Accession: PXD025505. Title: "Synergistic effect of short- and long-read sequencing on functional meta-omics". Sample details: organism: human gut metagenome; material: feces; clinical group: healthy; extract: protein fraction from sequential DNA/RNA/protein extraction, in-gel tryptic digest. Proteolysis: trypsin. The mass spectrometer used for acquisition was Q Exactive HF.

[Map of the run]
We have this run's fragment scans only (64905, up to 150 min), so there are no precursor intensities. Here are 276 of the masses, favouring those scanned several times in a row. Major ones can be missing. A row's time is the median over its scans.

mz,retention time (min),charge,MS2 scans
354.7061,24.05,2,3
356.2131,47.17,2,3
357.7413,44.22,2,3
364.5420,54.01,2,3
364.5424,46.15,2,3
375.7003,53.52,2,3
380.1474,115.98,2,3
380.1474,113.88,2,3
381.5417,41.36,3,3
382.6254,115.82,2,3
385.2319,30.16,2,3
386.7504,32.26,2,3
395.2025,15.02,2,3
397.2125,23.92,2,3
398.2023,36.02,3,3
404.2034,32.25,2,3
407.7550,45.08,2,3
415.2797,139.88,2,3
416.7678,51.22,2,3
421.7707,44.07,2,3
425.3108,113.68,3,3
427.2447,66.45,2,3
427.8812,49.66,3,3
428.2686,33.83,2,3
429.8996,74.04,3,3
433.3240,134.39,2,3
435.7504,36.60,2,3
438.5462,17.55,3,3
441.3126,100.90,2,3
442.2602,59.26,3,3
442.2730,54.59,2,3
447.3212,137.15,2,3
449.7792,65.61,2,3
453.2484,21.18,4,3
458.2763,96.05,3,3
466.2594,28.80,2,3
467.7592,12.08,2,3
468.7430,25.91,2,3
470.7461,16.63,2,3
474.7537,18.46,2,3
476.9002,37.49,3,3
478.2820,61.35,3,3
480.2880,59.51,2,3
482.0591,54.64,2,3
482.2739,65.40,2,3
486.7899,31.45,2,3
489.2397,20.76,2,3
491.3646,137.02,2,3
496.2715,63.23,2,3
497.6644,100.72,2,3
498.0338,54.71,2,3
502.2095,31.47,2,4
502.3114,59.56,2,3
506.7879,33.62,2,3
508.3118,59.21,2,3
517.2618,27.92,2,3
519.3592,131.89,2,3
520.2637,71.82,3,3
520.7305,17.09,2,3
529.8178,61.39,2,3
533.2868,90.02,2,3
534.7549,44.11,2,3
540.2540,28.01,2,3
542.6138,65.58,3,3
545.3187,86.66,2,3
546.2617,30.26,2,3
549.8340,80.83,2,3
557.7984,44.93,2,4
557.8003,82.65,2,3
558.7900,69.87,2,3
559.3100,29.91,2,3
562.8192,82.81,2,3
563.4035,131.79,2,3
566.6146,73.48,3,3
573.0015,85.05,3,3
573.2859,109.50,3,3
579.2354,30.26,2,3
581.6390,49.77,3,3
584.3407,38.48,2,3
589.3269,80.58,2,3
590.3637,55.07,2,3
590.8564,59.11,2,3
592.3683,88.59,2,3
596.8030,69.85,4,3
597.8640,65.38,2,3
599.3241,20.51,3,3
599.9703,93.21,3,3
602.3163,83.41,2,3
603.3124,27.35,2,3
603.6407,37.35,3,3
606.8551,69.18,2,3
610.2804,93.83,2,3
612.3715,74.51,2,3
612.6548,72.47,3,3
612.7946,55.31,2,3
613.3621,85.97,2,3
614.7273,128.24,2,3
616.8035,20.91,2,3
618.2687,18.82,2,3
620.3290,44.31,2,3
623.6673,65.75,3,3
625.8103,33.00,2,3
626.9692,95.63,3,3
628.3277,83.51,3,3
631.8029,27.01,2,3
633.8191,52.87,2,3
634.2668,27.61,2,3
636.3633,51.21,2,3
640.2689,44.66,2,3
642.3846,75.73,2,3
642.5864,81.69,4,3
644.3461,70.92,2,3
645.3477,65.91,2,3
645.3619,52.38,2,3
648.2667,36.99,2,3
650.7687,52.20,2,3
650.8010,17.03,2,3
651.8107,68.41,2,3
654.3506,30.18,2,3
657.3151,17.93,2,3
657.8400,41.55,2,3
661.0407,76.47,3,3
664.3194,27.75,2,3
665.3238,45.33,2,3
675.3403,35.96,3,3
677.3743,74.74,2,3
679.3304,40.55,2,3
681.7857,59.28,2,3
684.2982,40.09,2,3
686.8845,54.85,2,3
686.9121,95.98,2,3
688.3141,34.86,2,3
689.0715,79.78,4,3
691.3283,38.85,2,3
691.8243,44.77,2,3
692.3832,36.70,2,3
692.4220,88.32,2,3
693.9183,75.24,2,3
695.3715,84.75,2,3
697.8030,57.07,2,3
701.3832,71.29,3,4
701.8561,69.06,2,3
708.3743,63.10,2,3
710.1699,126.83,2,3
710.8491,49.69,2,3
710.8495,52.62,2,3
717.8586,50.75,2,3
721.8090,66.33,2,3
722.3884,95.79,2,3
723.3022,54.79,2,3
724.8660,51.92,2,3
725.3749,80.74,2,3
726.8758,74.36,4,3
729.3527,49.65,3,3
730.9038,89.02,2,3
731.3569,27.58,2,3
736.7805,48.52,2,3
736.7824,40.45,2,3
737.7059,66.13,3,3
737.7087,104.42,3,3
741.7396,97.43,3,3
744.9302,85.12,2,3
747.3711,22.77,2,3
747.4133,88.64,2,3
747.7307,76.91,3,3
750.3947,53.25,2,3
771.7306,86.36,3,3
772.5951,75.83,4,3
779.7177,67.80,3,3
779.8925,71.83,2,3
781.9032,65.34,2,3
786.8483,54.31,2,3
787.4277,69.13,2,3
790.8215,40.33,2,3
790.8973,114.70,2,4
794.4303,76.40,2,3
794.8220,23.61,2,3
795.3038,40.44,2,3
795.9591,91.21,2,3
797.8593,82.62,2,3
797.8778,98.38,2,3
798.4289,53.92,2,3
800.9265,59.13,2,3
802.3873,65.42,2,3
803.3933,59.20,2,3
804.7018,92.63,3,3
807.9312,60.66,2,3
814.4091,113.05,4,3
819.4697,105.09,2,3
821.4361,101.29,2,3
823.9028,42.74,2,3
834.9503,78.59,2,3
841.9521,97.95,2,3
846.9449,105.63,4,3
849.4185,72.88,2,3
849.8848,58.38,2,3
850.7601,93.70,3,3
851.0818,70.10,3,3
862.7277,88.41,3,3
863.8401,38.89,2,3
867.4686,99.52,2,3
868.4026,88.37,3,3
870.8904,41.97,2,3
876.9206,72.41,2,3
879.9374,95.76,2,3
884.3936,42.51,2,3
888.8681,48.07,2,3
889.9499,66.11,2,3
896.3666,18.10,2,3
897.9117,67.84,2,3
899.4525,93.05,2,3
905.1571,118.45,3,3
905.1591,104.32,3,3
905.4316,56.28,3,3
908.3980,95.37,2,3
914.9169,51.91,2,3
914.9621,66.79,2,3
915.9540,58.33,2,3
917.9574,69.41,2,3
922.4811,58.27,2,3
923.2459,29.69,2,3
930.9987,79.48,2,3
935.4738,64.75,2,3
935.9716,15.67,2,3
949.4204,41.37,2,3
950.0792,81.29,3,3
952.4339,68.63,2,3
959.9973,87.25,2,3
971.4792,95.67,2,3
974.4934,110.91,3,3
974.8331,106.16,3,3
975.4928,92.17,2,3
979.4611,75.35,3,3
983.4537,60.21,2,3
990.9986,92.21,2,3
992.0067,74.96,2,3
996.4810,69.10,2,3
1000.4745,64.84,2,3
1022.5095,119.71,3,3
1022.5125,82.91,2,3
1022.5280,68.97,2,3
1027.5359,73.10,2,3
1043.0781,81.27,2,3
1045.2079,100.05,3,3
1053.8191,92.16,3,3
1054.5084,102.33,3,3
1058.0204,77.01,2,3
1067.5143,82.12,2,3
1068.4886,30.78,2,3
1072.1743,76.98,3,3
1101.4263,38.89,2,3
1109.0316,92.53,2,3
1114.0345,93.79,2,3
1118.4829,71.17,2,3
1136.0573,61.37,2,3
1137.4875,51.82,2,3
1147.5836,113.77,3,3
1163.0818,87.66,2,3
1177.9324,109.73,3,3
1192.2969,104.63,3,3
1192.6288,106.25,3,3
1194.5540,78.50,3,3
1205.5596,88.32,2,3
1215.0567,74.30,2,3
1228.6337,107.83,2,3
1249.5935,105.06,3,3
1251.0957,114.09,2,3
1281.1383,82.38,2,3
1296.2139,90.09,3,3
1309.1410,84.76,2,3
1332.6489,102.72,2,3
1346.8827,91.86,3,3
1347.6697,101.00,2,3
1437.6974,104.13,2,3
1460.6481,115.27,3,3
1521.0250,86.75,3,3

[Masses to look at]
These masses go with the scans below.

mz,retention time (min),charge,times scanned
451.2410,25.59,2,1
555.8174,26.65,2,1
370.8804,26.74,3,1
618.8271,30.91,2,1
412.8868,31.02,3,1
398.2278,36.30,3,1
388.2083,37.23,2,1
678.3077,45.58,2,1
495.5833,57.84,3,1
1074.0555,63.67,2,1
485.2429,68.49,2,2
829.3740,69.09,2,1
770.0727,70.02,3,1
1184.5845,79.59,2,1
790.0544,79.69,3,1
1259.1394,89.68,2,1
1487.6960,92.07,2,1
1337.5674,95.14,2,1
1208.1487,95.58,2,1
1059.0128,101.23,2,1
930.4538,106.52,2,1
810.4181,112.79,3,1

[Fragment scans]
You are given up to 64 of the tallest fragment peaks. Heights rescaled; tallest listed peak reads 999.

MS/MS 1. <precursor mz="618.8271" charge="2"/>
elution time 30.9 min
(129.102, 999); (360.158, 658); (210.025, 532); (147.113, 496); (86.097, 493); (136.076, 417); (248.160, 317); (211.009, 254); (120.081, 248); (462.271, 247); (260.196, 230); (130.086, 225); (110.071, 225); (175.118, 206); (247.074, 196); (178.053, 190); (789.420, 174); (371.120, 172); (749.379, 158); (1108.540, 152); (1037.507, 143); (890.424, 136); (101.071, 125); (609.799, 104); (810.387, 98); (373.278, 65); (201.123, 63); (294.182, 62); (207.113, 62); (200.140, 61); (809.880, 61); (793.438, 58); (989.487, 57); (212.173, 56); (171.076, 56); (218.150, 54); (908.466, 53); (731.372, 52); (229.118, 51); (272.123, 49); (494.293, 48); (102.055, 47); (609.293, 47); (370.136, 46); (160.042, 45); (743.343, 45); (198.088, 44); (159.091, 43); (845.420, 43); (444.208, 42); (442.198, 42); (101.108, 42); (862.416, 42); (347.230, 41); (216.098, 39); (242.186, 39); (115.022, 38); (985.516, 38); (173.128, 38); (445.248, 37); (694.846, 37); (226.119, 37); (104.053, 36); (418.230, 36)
Ions assigned:
y1	147.113
y2	248.160
y3	347.230
y4	494.293
y7	793.438
y8	908.466
y9	1037.507
y10	1108.540
b2	200.140
b4	444.208
b7	743.343
b8	890.424
b9	989.487
y1-H2O	129.102
y1-NH3	130.086
a1	101.108
L/I immonium	86.097
E immonium	102.055
F immonium	120.081
Likeliest peptide: KAES(fo)GELFVTK
How sure: probable, 90%

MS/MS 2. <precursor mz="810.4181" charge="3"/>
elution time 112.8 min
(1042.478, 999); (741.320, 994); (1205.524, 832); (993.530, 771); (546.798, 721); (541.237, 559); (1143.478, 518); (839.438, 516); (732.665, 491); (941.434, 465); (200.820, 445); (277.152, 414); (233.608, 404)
Ions assigned:
y4	541.237
y6	741.320
y8	941.434
y9	1042.478
y10	1205.524
b8	839.438
b10-H2O	993.530
internal-IY	277.152
Likeliest peptide: VPETLGEIATVIYTSLAEC(cam)YAK as its M+1 isotope
How sure: uncertain, 60%

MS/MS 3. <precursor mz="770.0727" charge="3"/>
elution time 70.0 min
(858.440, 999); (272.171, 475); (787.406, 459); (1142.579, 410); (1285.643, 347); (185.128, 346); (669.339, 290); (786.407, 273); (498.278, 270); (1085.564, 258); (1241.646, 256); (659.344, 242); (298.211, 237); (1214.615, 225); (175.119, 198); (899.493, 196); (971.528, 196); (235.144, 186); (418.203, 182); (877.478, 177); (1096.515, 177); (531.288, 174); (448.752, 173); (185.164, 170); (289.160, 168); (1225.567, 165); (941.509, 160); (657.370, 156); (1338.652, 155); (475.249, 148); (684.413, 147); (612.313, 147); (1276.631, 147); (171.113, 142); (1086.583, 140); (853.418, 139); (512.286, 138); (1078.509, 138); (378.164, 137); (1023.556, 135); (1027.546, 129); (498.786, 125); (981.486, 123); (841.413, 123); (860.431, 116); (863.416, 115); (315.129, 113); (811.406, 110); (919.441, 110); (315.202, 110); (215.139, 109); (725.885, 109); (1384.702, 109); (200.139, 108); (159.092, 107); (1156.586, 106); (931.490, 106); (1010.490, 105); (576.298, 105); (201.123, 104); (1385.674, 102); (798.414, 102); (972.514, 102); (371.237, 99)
Ions assigned:
y1	175.119
y2	289.160
y3	418.203
y4	531.288
y5	659.344
y6	787.406
y7	858.440
y8	971.528
y9	1085.564
y10	1214.615
y11	1285.643
y12	1384.702
b5	612.313
b7	811.406
b9	1023.556
b9²⁺	512.286
b12²⁺	669.339
b13²⁺	725.885
y7-NH3	841.413
internal-DAQ	315.129
Likeliest peptide: RPDKDAQLVAENIAQQLENR
How sure: secure, 99%

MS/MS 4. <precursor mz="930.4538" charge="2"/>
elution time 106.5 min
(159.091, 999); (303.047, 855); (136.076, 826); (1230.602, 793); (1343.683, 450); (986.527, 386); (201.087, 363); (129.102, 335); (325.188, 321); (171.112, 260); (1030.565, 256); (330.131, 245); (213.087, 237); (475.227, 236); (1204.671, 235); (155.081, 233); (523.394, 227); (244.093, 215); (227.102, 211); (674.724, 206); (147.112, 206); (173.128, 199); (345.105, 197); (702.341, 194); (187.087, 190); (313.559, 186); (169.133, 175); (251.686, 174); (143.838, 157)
Ions assigned:
y1	147.112
y8	986.527
y10	1230.602
y11	1343.683
b2	201.087
b3	330.131
y1-H2O	129.102
Y immonium	136.076
W immonium	159.091
Likeliest peptide: EAEWLDEYTLFMALK as its M+1 isotope
How sure: probable, 90%

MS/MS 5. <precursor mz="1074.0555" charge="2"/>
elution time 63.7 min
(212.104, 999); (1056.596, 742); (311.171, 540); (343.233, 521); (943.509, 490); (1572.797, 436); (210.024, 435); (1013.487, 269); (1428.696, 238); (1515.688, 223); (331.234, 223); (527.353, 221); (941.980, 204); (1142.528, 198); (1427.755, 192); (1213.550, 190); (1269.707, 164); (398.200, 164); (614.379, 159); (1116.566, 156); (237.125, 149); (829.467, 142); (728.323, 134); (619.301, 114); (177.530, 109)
Ions assigned:
y3	331.234
y5	527.353
y6	614.379
y8	829.467
y9	943.509
y10	1056.596
y12	1269.707
y15	1572.797
y18²⁺	941.980
b14-H2O	1515.688
a2	237.125
internal-PNVS	398.200
Likeliest peptide: TYPNVSTDNVINSQSPVALK
How sure: probable, 90%

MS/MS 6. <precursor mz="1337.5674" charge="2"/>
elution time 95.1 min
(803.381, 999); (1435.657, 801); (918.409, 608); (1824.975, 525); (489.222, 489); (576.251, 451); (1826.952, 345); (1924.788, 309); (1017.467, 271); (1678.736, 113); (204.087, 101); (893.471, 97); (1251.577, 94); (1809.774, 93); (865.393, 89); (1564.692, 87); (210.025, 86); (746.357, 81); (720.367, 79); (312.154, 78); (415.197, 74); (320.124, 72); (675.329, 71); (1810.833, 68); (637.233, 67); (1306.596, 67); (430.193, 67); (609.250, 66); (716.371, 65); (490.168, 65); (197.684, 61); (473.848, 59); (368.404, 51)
Ions assigned:
y4	489.222
y5	576.251
y6	675.329
y7	746.357
y8	803.381
y9	918.409
y10	1017.467
y12	1251.577
y14	1435.657
y15	1564.692
y16	1678.736
y17	1809.774
y18	1924.788
b3	320.124
b5	637.233
internal-WID	415.197
Likeliest peptide: FDGMWIDMNEPSSFVN(deam)GAVSPGC(cam)R
How sure: secure, 99%

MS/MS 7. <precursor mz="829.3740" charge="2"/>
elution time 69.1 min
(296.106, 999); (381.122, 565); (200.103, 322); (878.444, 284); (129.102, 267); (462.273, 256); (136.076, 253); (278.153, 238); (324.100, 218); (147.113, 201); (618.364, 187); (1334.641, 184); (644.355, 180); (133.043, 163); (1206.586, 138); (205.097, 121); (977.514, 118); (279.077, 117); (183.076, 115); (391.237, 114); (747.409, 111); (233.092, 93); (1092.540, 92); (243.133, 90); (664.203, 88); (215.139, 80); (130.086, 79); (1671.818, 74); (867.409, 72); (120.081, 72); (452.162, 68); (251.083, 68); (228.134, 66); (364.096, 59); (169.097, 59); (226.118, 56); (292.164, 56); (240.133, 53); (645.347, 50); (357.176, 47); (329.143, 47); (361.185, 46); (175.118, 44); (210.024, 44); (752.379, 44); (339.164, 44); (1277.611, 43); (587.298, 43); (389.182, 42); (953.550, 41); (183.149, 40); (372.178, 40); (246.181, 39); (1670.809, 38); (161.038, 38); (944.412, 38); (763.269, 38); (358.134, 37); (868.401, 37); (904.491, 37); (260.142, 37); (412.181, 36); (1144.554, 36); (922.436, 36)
Ions assigned:
y1	147.113
y2	278.153
y3	391.237
y4	462.273
y6	618.364
y7	747.409
y8	878.444
y9	977.514
y10	1092.540
y11	1206.586
y12	1277.611
y13	1334.641
b2	324.100
b3	381.122
b4	452.162
y1-H2O	129.102
y1-NH3	130.086
y2-H2O	260.142
b6-NH3	664.203
b7-NH3	763.269
a1	133.043
a2	296.106
internal-GVA	228.134
internal-NDV	329.143
internal-EGVA	357.176
internal-GAND	358.134
Y immonium	136.076
Likeliest peptide: C(cam)YGANDVMEGVAIMK
How sure: secure, 99%

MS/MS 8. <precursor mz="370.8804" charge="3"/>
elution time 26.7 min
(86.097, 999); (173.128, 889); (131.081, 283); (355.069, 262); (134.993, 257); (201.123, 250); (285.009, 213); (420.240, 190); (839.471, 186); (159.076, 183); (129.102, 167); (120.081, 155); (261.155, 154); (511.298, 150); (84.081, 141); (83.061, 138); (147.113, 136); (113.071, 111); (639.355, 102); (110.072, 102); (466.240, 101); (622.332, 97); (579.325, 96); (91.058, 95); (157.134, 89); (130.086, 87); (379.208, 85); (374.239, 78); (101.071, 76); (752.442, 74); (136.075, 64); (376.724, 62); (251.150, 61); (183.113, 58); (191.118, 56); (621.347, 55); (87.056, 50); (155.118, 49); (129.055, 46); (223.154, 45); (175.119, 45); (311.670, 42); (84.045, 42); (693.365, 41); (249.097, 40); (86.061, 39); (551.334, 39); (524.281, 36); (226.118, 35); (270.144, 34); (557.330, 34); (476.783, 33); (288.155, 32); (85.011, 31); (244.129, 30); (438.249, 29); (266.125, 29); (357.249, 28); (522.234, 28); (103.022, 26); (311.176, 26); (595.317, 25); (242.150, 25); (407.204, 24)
Ions assigned:
y1	147.113
y2	261.155
y2²⁺	131.081
y3	374.239
y4	511.298
y5	639.355
y6	752.442
y6²⁺	376.724
y7	839.471
y7²⁺	420.240
y8²⁺	476.783
b2	159.076
y1-H2O	129.102
y1-NH3	130.086
y2-NH3	244.129
y5-NH3	622.332
y5-NH3²⁺	311.670
internal-SL-CO	173.128
internal-SL-H2O	183.113
internal-SL	201.123
internal-HI-CO	223.154
internal-LQ	242.150
internal-HI	251.150
internal-QH	266.125
internal-SLS-H2O	270.144
internal-SLS	288.155
internal-LQH	379.208
internal-SLQH	466.240
Q-NH3 immonium	84.045
K-NH3 immonium	84.081
L/I immonium	86.097
N immonium	87.056
Q immonium	101.071
H immonium	110.072
Likeliest peptide: ASLSLQHINK
How sure: secure, 99%

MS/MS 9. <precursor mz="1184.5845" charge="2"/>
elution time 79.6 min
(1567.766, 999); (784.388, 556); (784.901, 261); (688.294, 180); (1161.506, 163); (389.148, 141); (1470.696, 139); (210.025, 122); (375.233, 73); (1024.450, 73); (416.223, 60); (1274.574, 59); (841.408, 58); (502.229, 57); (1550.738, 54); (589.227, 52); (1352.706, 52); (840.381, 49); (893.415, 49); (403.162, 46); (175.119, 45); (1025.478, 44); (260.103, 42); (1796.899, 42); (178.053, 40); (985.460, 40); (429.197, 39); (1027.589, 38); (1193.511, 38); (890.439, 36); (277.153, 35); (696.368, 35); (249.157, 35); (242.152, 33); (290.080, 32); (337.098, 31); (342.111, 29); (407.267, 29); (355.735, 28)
Ions assigned:
y1	175.119
y3	375.233
y8	893.415
y9	1024.450
y10	1161.506
y11	1274.574
y13	1470.696
y14	1567.766
y14²⁺	784.388
b2	260.103
b3	389.148
b4	502.229
b6	688.294
y14-NH3	1550.738
internal-C(cam)E	290.080
internal-C(cam)EL	403.162
internal-IPPV	407.267
internal-ELAD	429.197
Likeliest peptide: VC(cam)ELADIPPVLHMGSC(cam)VDISR
How sure: probable, 90%

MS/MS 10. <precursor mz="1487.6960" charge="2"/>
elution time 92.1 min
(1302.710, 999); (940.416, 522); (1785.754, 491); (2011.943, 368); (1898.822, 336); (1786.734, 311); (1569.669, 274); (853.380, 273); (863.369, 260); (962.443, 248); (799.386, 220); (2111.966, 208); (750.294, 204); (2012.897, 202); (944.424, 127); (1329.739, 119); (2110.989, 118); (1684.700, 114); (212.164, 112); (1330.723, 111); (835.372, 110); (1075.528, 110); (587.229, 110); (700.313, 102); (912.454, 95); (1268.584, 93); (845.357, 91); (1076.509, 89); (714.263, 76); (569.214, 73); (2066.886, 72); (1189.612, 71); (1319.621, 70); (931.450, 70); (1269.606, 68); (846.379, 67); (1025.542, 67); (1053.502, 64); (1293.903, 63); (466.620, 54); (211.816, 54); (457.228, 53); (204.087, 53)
Ions assigned:
y7	853.380
y8	940.416
y9	1053.502
y11	1268.584
y14	1569.669
y15	1684.700
y16	1785.754
y17	1898.822
y18	2011.943
y19	2110.989
b7	750.294
b8	863.369
b9	962.443
b10	1075.528
y7-H2O	835.372
b8-H2O	845.357
b9-H2O	944.424
internal-PTDGSE	587.229
Likeliest peptide: YPTDGSEIVLLTDGEDNTISGC(cam)FNEVK as its M+1 isotope
How sure: probable, 90%

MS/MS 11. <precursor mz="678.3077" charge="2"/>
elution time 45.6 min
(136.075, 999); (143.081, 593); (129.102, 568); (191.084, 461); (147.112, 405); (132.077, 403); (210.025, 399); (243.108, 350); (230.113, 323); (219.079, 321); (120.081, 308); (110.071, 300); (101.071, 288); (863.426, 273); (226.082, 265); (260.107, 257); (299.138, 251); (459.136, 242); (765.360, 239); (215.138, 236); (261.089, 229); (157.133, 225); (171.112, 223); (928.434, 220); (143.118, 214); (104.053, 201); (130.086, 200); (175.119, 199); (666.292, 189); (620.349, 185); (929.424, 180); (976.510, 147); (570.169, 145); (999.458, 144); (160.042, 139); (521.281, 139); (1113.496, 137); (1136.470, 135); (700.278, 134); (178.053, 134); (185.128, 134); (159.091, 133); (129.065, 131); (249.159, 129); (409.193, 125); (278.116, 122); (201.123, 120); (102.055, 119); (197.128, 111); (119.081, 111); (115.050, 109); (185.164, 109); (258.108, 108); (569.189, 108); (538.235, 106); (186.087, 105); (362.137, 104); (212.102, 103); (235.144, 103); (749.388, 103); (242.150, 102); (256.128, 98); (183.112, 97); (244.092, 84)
Ions assigned:
y1	147.112
y3	409.193
y4	538.235
y5	666.292
y6	765.360
y8	999.458
y9	1113.496
b2	243.108
y1-H2O	129.102
y1-NH3	130.086
b2-NH3	226.082
Q immonium	101.071
E immonium	102.055
M immonium	104.053
Y immonium	136.075
Likeliest peptide: NQNAYVQEMMK
How sure: secure, 99%

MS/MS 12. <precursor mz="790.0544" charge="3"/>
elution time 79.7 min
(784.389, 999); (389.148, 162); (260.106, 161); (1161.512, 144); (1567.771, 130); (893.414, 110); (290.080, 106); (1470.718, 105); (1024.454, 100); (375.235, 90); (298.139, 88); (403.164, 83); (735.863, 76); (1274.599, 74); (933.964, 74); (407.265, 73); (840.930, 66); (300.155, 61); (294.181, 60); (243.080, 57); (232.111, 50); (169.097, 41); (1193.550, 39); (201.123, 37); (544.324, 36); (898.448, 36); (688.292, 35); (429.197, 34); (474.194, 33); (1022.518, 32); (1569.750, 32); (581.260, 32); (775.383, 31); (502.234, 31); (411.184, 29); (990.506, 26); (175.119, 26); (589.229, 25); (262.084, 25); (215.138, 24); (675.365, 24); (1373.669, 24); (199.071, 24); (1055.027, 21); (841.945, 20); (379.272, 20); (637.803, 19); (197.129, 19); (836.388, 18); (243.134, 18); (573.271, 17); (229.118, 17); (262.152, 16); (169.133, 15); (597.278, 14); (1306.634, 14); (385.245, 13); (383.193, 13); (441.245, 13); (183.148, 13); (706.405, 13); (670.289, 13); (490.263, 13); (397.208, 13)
The same neutral mass as scan 9, at another charge and at about the same time. Recurring here: scan 9's y3, y8, y9, y10, y11, y13, y14 and y14²⁺.
Ions assigned:
y1	175.119
y2	262.152
y3	375.235
y4	490.263
y7	836.388
y8	893.414
y9	1024.454
y10	1161.512
y10²⁺	581.260
y11	1274.599
y11²⁺	637.803
y12	1373.669
y13	1470.718
y13²⁺	735.863
y14	1567.771
y14²⁺	784.389
y15²⁺	840.930
y17²⁺	933.964
y18²⁺	990.506
y19²⁺	1055.027
b2	260.106
b3	389.148
b4	502.234
b5	573.271
b6	688.292
y14-H2O²⁺	775.383
b6-H2O	670.289
a2	232.111
internal-PV-CO	169.133
internal-PV	197.129
internal-IS	201.123
internal-EL-CO	215.138
internal-DI	229.118
internal-EL	243.134
internal-C(cam)E-CO	262.084
internal-C(cam)E	290.080
internal-PPV	294.181
internal-LAD	300.155
internal-ADIP	397.208
internal-C(cam)EL	403.164
internal-IPPV	407.265
internal-ELAD	429.197
internal-PPVLH	544.324
internal-PPVLHM	675.365
Likeliest peptide: VC(cam)ELADIPPVLHMGSC(cam)VDISR
How sure: secure, 99%

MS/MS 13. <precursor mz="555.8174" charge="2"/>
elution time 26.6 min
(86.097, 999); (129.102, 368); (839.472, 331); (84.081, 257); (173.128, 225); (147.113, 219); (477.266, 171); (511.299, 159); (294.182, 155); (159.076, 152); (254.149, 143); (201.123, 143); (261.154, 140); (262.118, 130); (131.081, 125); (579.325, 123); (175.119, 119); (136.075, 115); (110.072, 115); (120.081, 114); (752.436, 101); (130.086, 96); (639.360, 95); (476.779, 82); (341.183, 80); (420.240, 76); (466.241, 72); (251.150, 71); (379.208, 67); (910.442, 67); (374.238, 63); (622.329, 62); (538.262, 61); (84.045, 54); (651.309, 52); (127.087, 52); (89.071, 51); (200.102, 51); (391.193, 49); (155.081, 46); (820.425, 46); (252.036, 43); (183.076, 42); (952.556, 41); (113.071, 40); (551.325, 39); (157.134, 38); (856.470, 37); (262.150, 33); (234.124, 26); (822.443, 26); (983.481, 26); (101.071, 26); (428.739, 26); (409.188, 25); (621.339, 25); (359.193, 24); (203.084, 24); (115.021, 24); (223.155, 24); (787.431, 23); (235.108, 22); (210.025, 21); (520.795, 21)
Same neutral mass as scan 8, at another charge and at about the same time. The peaks in common include that scan's y2, y3, y4, y5, y6, y7, y7²⁺ and y8²⁺.
Ions assigned:
y1	147.113
y2	261.154
y3	374.238
y4	511.299
y5	639.360
y6	752.436
y7	839.472
y7²⁺	420.240
y8	952.556
y8²⁺	476.779
b2	159.076
b4	359.193
y1-H2O	129.102
y1-NH3	130.086
y5-NH3	622.329
y7-NH3	822.443
b3-H2O	254.149
b4-H2O	341.183
a2	131.081
internal-SL-CO	173.128
internal-SL	201.123
internal-HI-CO	223.155
internal-HI	251.150
internal-LQH	379.208
internal-SLQH	466.241
Q-NH3 immonium	84.045
K-NH3 immonium	84.081
L/I immonium	86.097
Q immonium	101.071
H immonium	110.072
Likeliest peptide: ASLSLQHINK
How sure: secure, 99%

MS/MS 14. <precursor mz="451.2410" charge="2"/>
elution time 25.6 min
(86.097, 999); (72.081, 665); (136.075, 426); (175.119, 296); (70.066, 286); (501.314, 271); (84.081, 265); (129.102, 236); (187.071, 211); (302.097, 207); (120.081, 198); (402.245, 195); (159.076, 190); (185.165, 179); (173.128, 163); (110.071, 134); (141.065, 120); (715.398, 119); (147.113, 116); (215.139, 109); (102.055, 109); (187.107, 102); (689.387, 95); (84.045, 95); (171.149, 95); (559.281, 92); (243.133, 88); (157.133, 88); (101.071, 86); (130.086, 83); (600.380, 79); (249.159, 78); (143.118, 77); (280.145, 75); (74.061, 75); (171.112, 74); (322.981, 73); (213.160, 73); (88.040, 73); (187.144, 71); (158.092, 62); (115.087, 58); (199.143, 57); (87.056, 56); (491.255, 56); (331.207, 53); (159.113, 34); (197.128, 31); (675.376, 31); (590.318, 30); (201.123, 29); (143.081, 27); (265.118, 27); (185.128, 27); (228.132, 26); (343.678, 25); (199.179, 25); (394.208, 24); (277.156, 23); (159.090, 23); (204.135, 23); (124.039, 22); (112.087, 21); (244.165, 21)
Ions assigned:
y1	175.119
y3	331.207
y4	402.245
y5	501.314
y6	600.380
b2	187.071
b3	302.097
y1-NH3	158.092
a2	159.076
internal-VAG	228.132
V immonium	72.081
E-H2O immonium	84.045
D immonium	88.040
E immonium	102.055
R-NH3 immonium	112.087
Likeliest peptide: GEDVVAGVR
How sure: secure, 99%

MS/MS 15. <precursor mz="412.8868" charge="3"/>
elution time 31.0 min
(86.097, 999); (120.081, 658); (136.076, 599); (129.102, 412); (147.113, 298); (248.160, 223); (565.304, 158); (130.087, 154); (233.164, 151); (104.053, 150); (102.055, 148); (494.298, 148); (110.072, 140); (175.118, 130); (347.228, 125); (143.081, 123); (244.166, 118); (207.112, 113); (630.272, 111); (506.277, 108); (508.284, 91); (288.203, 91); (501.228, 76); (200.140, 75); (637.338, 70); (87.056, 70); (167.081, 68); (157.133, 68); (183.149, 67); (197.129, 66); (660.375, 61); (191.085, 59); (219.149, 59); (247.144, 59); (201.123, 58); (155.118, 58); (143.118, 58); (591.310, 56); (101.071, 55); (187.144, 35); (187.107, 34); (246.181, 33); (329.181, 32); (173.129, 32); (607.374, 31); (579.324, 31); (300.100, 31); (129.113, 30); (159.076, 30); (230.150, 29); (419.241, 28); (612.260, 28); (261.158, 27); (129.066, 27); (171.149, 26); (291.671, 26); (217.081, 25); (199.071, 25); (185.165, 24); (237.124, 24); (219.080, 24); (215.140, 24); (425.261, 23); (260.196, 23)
The same neutral mass as scan 1, in a different charge state and at about the same time. Shared peaks include scan 1's b2, y1, y2, y3 and y4.
Ions assigned:
y1	147.113
y2	248.160
y3	347.228
y4	494.298
y5	607.374
b2	200.140
b3	329.181
b5	501.228
b6	630.272
y1-H2O	129.102
y1-NH3	130.087
y2-H2O	230.150
b6-H2O	612.260
internal-VT-CO	173.129
internal-VT	201.123
internal-FV-CO	219.149
internal-LF-CO	233.164
internal-FV	247.144
internal-LF	261.158
L/I immonium	86.097
E immonium	102.055
F immonium	120.081
Likeliest peptide: KAES(fo)GELFVTK
How sure: probable, 85%

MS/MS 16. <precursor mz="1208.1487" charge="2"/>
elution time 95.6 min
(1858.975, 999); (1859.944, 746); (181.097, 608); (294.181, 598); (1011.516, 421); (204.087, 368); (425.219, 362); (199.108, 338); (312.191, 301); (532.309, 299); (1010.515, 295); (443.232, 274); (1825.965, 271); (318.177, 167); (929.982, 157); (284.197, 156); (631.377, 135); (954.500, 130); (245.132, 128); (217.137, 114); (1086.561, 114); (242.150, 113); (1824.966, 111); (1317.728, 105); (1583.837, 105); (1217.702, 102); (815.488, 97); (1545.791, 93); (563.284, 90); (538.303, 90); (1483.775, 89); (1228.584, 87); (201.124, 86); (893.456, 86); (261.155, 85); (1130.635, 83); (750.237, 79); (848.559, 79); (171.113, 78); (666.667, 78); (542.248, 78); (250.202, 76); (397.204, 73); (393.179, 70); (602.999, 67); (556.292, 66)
Ions assigned:
y3	261.155
y4	318.177
y6	532.309
b2	245.132
b4	443.232
b9	954.500
b4-H2O	425.219
a2	217.137
Likeliest peptide: MIPTVPDTVETSSNLAIITIGGGK as its M+1 isotope
How sure: probable, 85%

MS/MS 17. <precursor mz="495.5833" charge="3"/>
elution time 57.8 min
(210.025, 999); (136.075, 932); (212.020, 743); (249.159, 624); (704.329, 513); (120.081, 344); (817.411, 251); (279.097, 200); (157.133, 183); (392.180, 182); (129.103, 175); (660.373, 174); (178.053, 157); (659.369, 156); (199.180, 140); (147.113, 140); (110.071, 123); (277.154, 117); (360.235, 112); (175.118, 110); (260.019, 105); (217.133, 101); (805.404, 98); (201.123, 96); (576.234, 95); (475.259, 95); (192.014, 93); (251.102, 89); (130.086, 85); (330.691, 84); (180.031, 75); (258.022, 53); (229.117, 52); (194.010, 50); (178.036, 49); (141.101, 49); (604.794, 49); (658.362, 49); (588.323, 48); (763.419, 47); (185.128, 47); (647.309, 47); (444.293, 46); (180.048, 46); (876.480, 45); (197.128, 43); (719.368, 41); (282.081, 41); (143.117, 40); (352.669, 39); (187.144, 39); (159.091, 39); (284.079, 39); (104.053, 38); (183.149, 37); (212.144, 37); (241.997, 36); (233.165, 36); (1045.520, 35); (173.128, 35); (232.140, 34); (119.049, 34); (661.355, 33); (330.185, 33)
Ions assigned:
y1	147.113
y3	360.235
y4	475.259
y6	647.309
y7	704.329
y7²⁺	352.669
y8	817.411
y10	1045.520
y11²⁺	604.794
b2	277.154
y1-H2O	129.103
y1-NH3	130.086
a2	249.159
internal-IYD	392.180
Y immonium	136.075
Likeliest peptide: YIYDILGGDDGRK
How sure: secure, 99%

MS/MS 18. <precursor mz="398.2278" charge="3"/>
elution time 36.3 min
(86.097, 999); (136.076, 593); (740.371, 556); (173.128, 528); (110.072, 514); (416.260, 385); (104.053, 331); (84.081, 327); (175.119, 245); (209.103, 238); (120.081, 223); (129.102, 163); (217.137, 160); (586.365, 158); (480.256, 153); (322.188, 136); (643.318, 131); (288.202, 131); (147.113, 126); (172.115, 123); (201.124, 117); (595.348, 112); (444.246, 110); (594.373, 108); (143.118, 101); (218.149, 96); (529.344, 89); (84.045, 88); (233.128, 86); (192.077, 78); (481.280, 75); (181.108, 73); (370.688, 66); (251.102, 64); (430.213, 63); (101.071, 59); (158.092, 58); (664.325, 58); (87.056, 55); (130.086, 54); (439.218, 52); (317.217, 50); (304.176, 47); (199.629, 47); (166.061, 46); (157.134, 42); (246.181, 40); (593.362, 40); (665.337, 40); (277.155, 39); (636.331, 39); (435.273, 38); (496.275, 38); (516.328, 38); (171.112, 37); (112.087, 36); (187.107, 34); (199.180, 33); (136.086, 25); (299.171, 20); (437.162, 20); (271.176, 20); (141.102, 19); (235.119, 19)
Ions assigned:
y1	175.119
y2	288.202
y3	416.260
y4	529.344
y5	586.365
b4	444.246
b6	664.325
y1-NH3	158.092
y2-NH3	271.176
a6	636.331
internal-GLQ	299.171
internal-SEYG	437.162
E-H2O immonium	84.045
K-NH3 immonium	84.081
L/I immonium	86.097
Q immonium	101.071
R-NH3 immonium	112.087
Y immonium	136.076
Likeliest peptide: KVSEYGLQLR
How sure: secure, 99%

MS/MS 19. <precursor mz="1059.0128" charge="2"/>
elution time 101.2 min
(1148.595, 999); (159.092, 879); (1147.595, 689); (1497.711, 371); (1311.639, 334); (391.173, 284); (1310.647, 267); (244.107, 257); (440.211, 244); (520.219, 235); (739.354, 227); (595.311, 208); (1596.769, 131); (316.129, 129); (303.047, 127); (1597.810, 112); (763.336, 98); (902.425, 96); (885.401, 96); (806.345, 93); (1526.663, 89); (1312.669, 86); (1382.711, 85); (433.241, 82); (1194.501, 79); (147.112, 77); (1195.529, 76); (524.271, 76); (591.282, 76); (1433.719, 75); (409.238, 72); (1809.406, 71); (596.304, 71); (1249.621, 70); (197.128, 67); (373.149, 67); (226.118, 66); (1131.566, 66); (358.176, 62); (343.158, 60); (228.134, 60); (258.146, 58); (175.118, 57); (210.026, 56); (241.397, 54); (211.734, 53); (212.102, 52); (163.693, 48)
Ions assigned:
y1	147.112
y3	409.238
y4	524.271
y5	595.311
y10	1148.595
y11	1311.639
y12	1382.711
y13	1497.711
y14	1596.769
b3	391.173
b4	520.219
y10-NH3	1131.566
internal-PV	197.128
internal-GW	244.107
internal-WE	316.129
internal-GWE	373.149
W immonium	159.092
Likeliest peptide: FGWEVDAYPVN(deam)EIADYVK as its M+1 isotope
How sure: favoured, 80%
Could also be: FGWEVDAYPVNEIADYVK as its M+2 isotope, outside chance, 5%
Either deamidation, or the instrument picked a heavier isotope.

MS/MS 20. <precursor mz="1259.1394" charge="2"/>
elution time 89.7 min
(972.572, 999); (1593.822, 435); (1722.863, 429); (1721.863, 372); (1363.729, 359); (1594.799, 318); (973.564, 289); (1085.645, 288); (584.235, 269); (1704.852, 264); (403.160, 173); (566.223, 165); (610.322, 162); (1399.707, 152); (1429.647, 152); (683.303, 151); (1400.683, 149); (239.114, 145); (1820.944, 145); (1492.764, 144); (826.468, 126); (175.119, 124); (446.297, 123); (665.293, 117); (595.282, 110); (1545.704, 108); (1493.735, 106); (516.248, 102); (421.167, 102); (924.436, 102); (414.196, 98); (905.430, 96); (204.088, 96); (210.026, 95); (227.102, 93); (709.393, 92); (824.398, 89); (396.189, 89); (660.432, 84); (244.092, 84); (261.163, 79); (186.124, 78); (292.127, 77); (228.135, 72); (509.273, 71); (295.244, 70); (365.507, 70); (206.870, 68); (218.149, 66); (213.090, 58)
Ions assigned:
y4	446.297
y6	660.432
y9	972.572
y10	1085.645
y12	1363.729
y13	1492.764
y14	1593.822
y15	1721.863
y16	1820.944
b8	924.436
b13	1545.704
y15-NH3	1704.852
b5-H2O	516.248
internal-PSQT	414.196
internal-N(deam)GFT	421.167
y15 13C	1722.863
Likeliest peptide: IN(deam)GFTYVQTEYDIPSQTLTVVK
How sure: probable, 90%

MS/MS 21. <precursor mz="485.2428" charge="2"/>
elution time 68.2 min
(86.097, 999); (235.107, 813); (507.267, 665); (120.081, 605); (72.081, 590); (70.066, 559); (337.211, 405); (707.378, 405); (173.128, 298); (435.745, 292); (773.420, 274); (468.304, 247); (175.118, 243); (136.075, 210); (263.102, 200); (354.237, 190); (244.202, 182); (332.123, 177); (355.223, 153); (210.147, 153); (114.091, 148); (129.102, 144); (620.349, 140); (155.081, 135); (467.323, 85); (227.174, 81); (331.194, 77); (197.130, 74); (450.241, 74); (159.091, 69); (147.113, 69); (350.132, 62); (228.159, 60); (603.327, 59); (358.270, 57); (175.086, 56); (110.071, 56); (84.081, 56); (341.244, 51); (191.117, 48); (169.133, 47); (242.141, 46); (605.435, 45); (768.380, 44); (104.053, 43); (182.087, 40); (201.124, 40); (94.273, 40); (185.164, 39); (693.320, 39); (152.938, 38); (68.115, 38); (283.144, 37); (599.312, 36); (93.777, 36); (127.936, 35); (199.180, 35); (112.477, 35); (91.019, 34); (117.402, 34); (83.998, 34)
Ions assigned:
y1	175.118
y4	450.241
y5	507.267
y6	620.349
y7	707.378
b2	263.102
b3	350.132
y6-NH3	603.327
b3-H2O	332.123
a2	235.107
internal-SL-CO	173.128
internal-SL	201.124
L/I immonium	86.097
F immonium	120.081
Likeliest peptide: DFSLGGFAR
How sure: secure, 99%

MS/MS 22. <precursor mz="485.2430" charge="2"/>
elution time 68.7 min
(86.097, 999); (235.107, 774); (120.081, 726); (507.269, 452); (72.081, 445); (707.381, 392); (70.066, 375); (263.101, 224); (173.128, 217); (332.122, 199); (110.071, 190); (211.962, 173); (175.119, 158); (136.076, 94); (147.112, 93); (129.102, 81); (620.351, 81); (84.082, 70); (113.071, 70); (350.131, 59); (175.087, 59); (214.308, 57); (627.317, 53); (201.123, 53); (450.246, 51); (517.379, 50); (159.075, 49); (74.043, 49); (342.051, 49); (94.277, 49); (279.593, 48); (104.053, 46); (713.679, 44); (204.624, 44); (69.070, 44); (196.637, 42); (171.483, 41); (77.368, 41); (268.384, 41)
The same precursor as scan 21. Shared peaks include that scan's b2, b3, y1, y4, y5, y6 and y7.
Ions assigned:
y1	175.119
y4	450.246
y5	507.269
y6	620.351
y7	707.381
b2	263.101
b3	350.131
b3-H2O	332.122
a2	235.107
internal-SL-CO	173.128
internal-SL	201.123
L/I immonium	86.097
F immonium	120.081
Likeliest peptide: DFSLGGFAR
How sure: secure, 99%

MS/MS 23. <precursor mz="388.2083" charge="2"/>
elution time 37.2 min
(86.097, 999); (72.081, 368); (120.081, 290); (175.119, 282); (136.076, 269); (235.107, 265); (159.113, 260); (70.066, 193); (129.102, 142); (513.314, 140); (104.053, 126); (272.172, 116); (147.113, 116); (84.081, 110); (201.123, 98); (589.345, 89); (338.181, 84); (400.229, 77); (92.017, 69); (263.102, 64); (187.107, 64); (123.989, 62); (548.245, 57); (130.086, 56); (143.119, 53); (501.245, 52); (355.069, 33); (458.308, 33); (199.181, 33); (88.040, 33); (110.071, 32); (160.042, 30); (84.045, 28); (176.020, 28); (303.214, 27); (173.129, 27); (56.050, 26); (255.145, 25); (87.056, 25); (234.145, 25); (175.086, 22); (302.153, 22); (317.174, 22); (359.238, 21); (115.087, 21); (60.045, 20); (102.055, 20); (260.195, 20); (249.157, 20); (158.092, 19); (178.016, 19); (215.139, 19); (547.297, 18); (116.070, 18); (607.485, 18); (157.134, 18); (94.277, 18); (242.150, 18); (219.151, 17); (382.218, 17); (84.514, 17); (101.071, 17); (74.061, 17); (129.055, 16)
Ions assigned: no ion series assigned
Likeliest peptide: none found

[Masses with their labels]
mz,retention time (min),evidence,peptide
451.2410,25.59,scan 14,GEDVVAGVR
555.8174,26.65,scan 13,ASLSLQHINK
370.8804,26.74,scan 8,ASLSLQHINK
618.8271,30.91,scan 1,KAES(fo)GELFVTK
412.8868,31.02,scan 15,KAES(fo)GELFVTK
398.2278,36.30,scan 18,KVSEYGLQLR
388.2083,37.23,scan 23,no label
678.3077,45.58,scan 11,NQNAYVQEMMK
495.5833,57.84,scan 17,YIYDILGGDDGRK
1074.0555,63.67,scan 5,TYPNVSTDNVINSQSPVALK
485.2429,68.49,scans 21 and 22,DFSLGGFAR
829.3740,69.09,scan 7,C(cam)YGANDVMEGVAIMK
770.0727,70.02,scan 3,RPDKDAQLVAENIAQQLENR
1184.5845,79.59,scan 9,VC(cam)ELADIPPVLHMGSC(cam)VDISR
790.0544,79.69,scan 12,VC(cam)ELADIPPVLHMGSC(cam)VDISR
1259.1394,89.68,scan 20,IN(deam)GFTYVQTEYDIPSQTLTVVK
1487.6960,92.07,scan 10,YPTDGSEIVLLTDGEDNTISGC(cam)FNEVK as its M+1 isotope
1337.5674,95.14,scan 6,FDGMWIDMNEPSSFVN(deam)GAVSPGC(cam)R
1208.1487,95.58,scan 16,MIPTVPDTVETSSNLAIITIGGGK as its M+1 isotope
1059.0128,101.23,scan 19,FGWEVDAYPVN(deam)EIADYVK as its M+1 isotope (uncertain)
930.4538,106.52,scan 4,EAEWLDEYTLFMALK as its M+1 isotope
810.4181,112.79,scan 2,VPETLGEIATVIYTSLAEC(cam)YAK as its M+1 isotope (uncertain)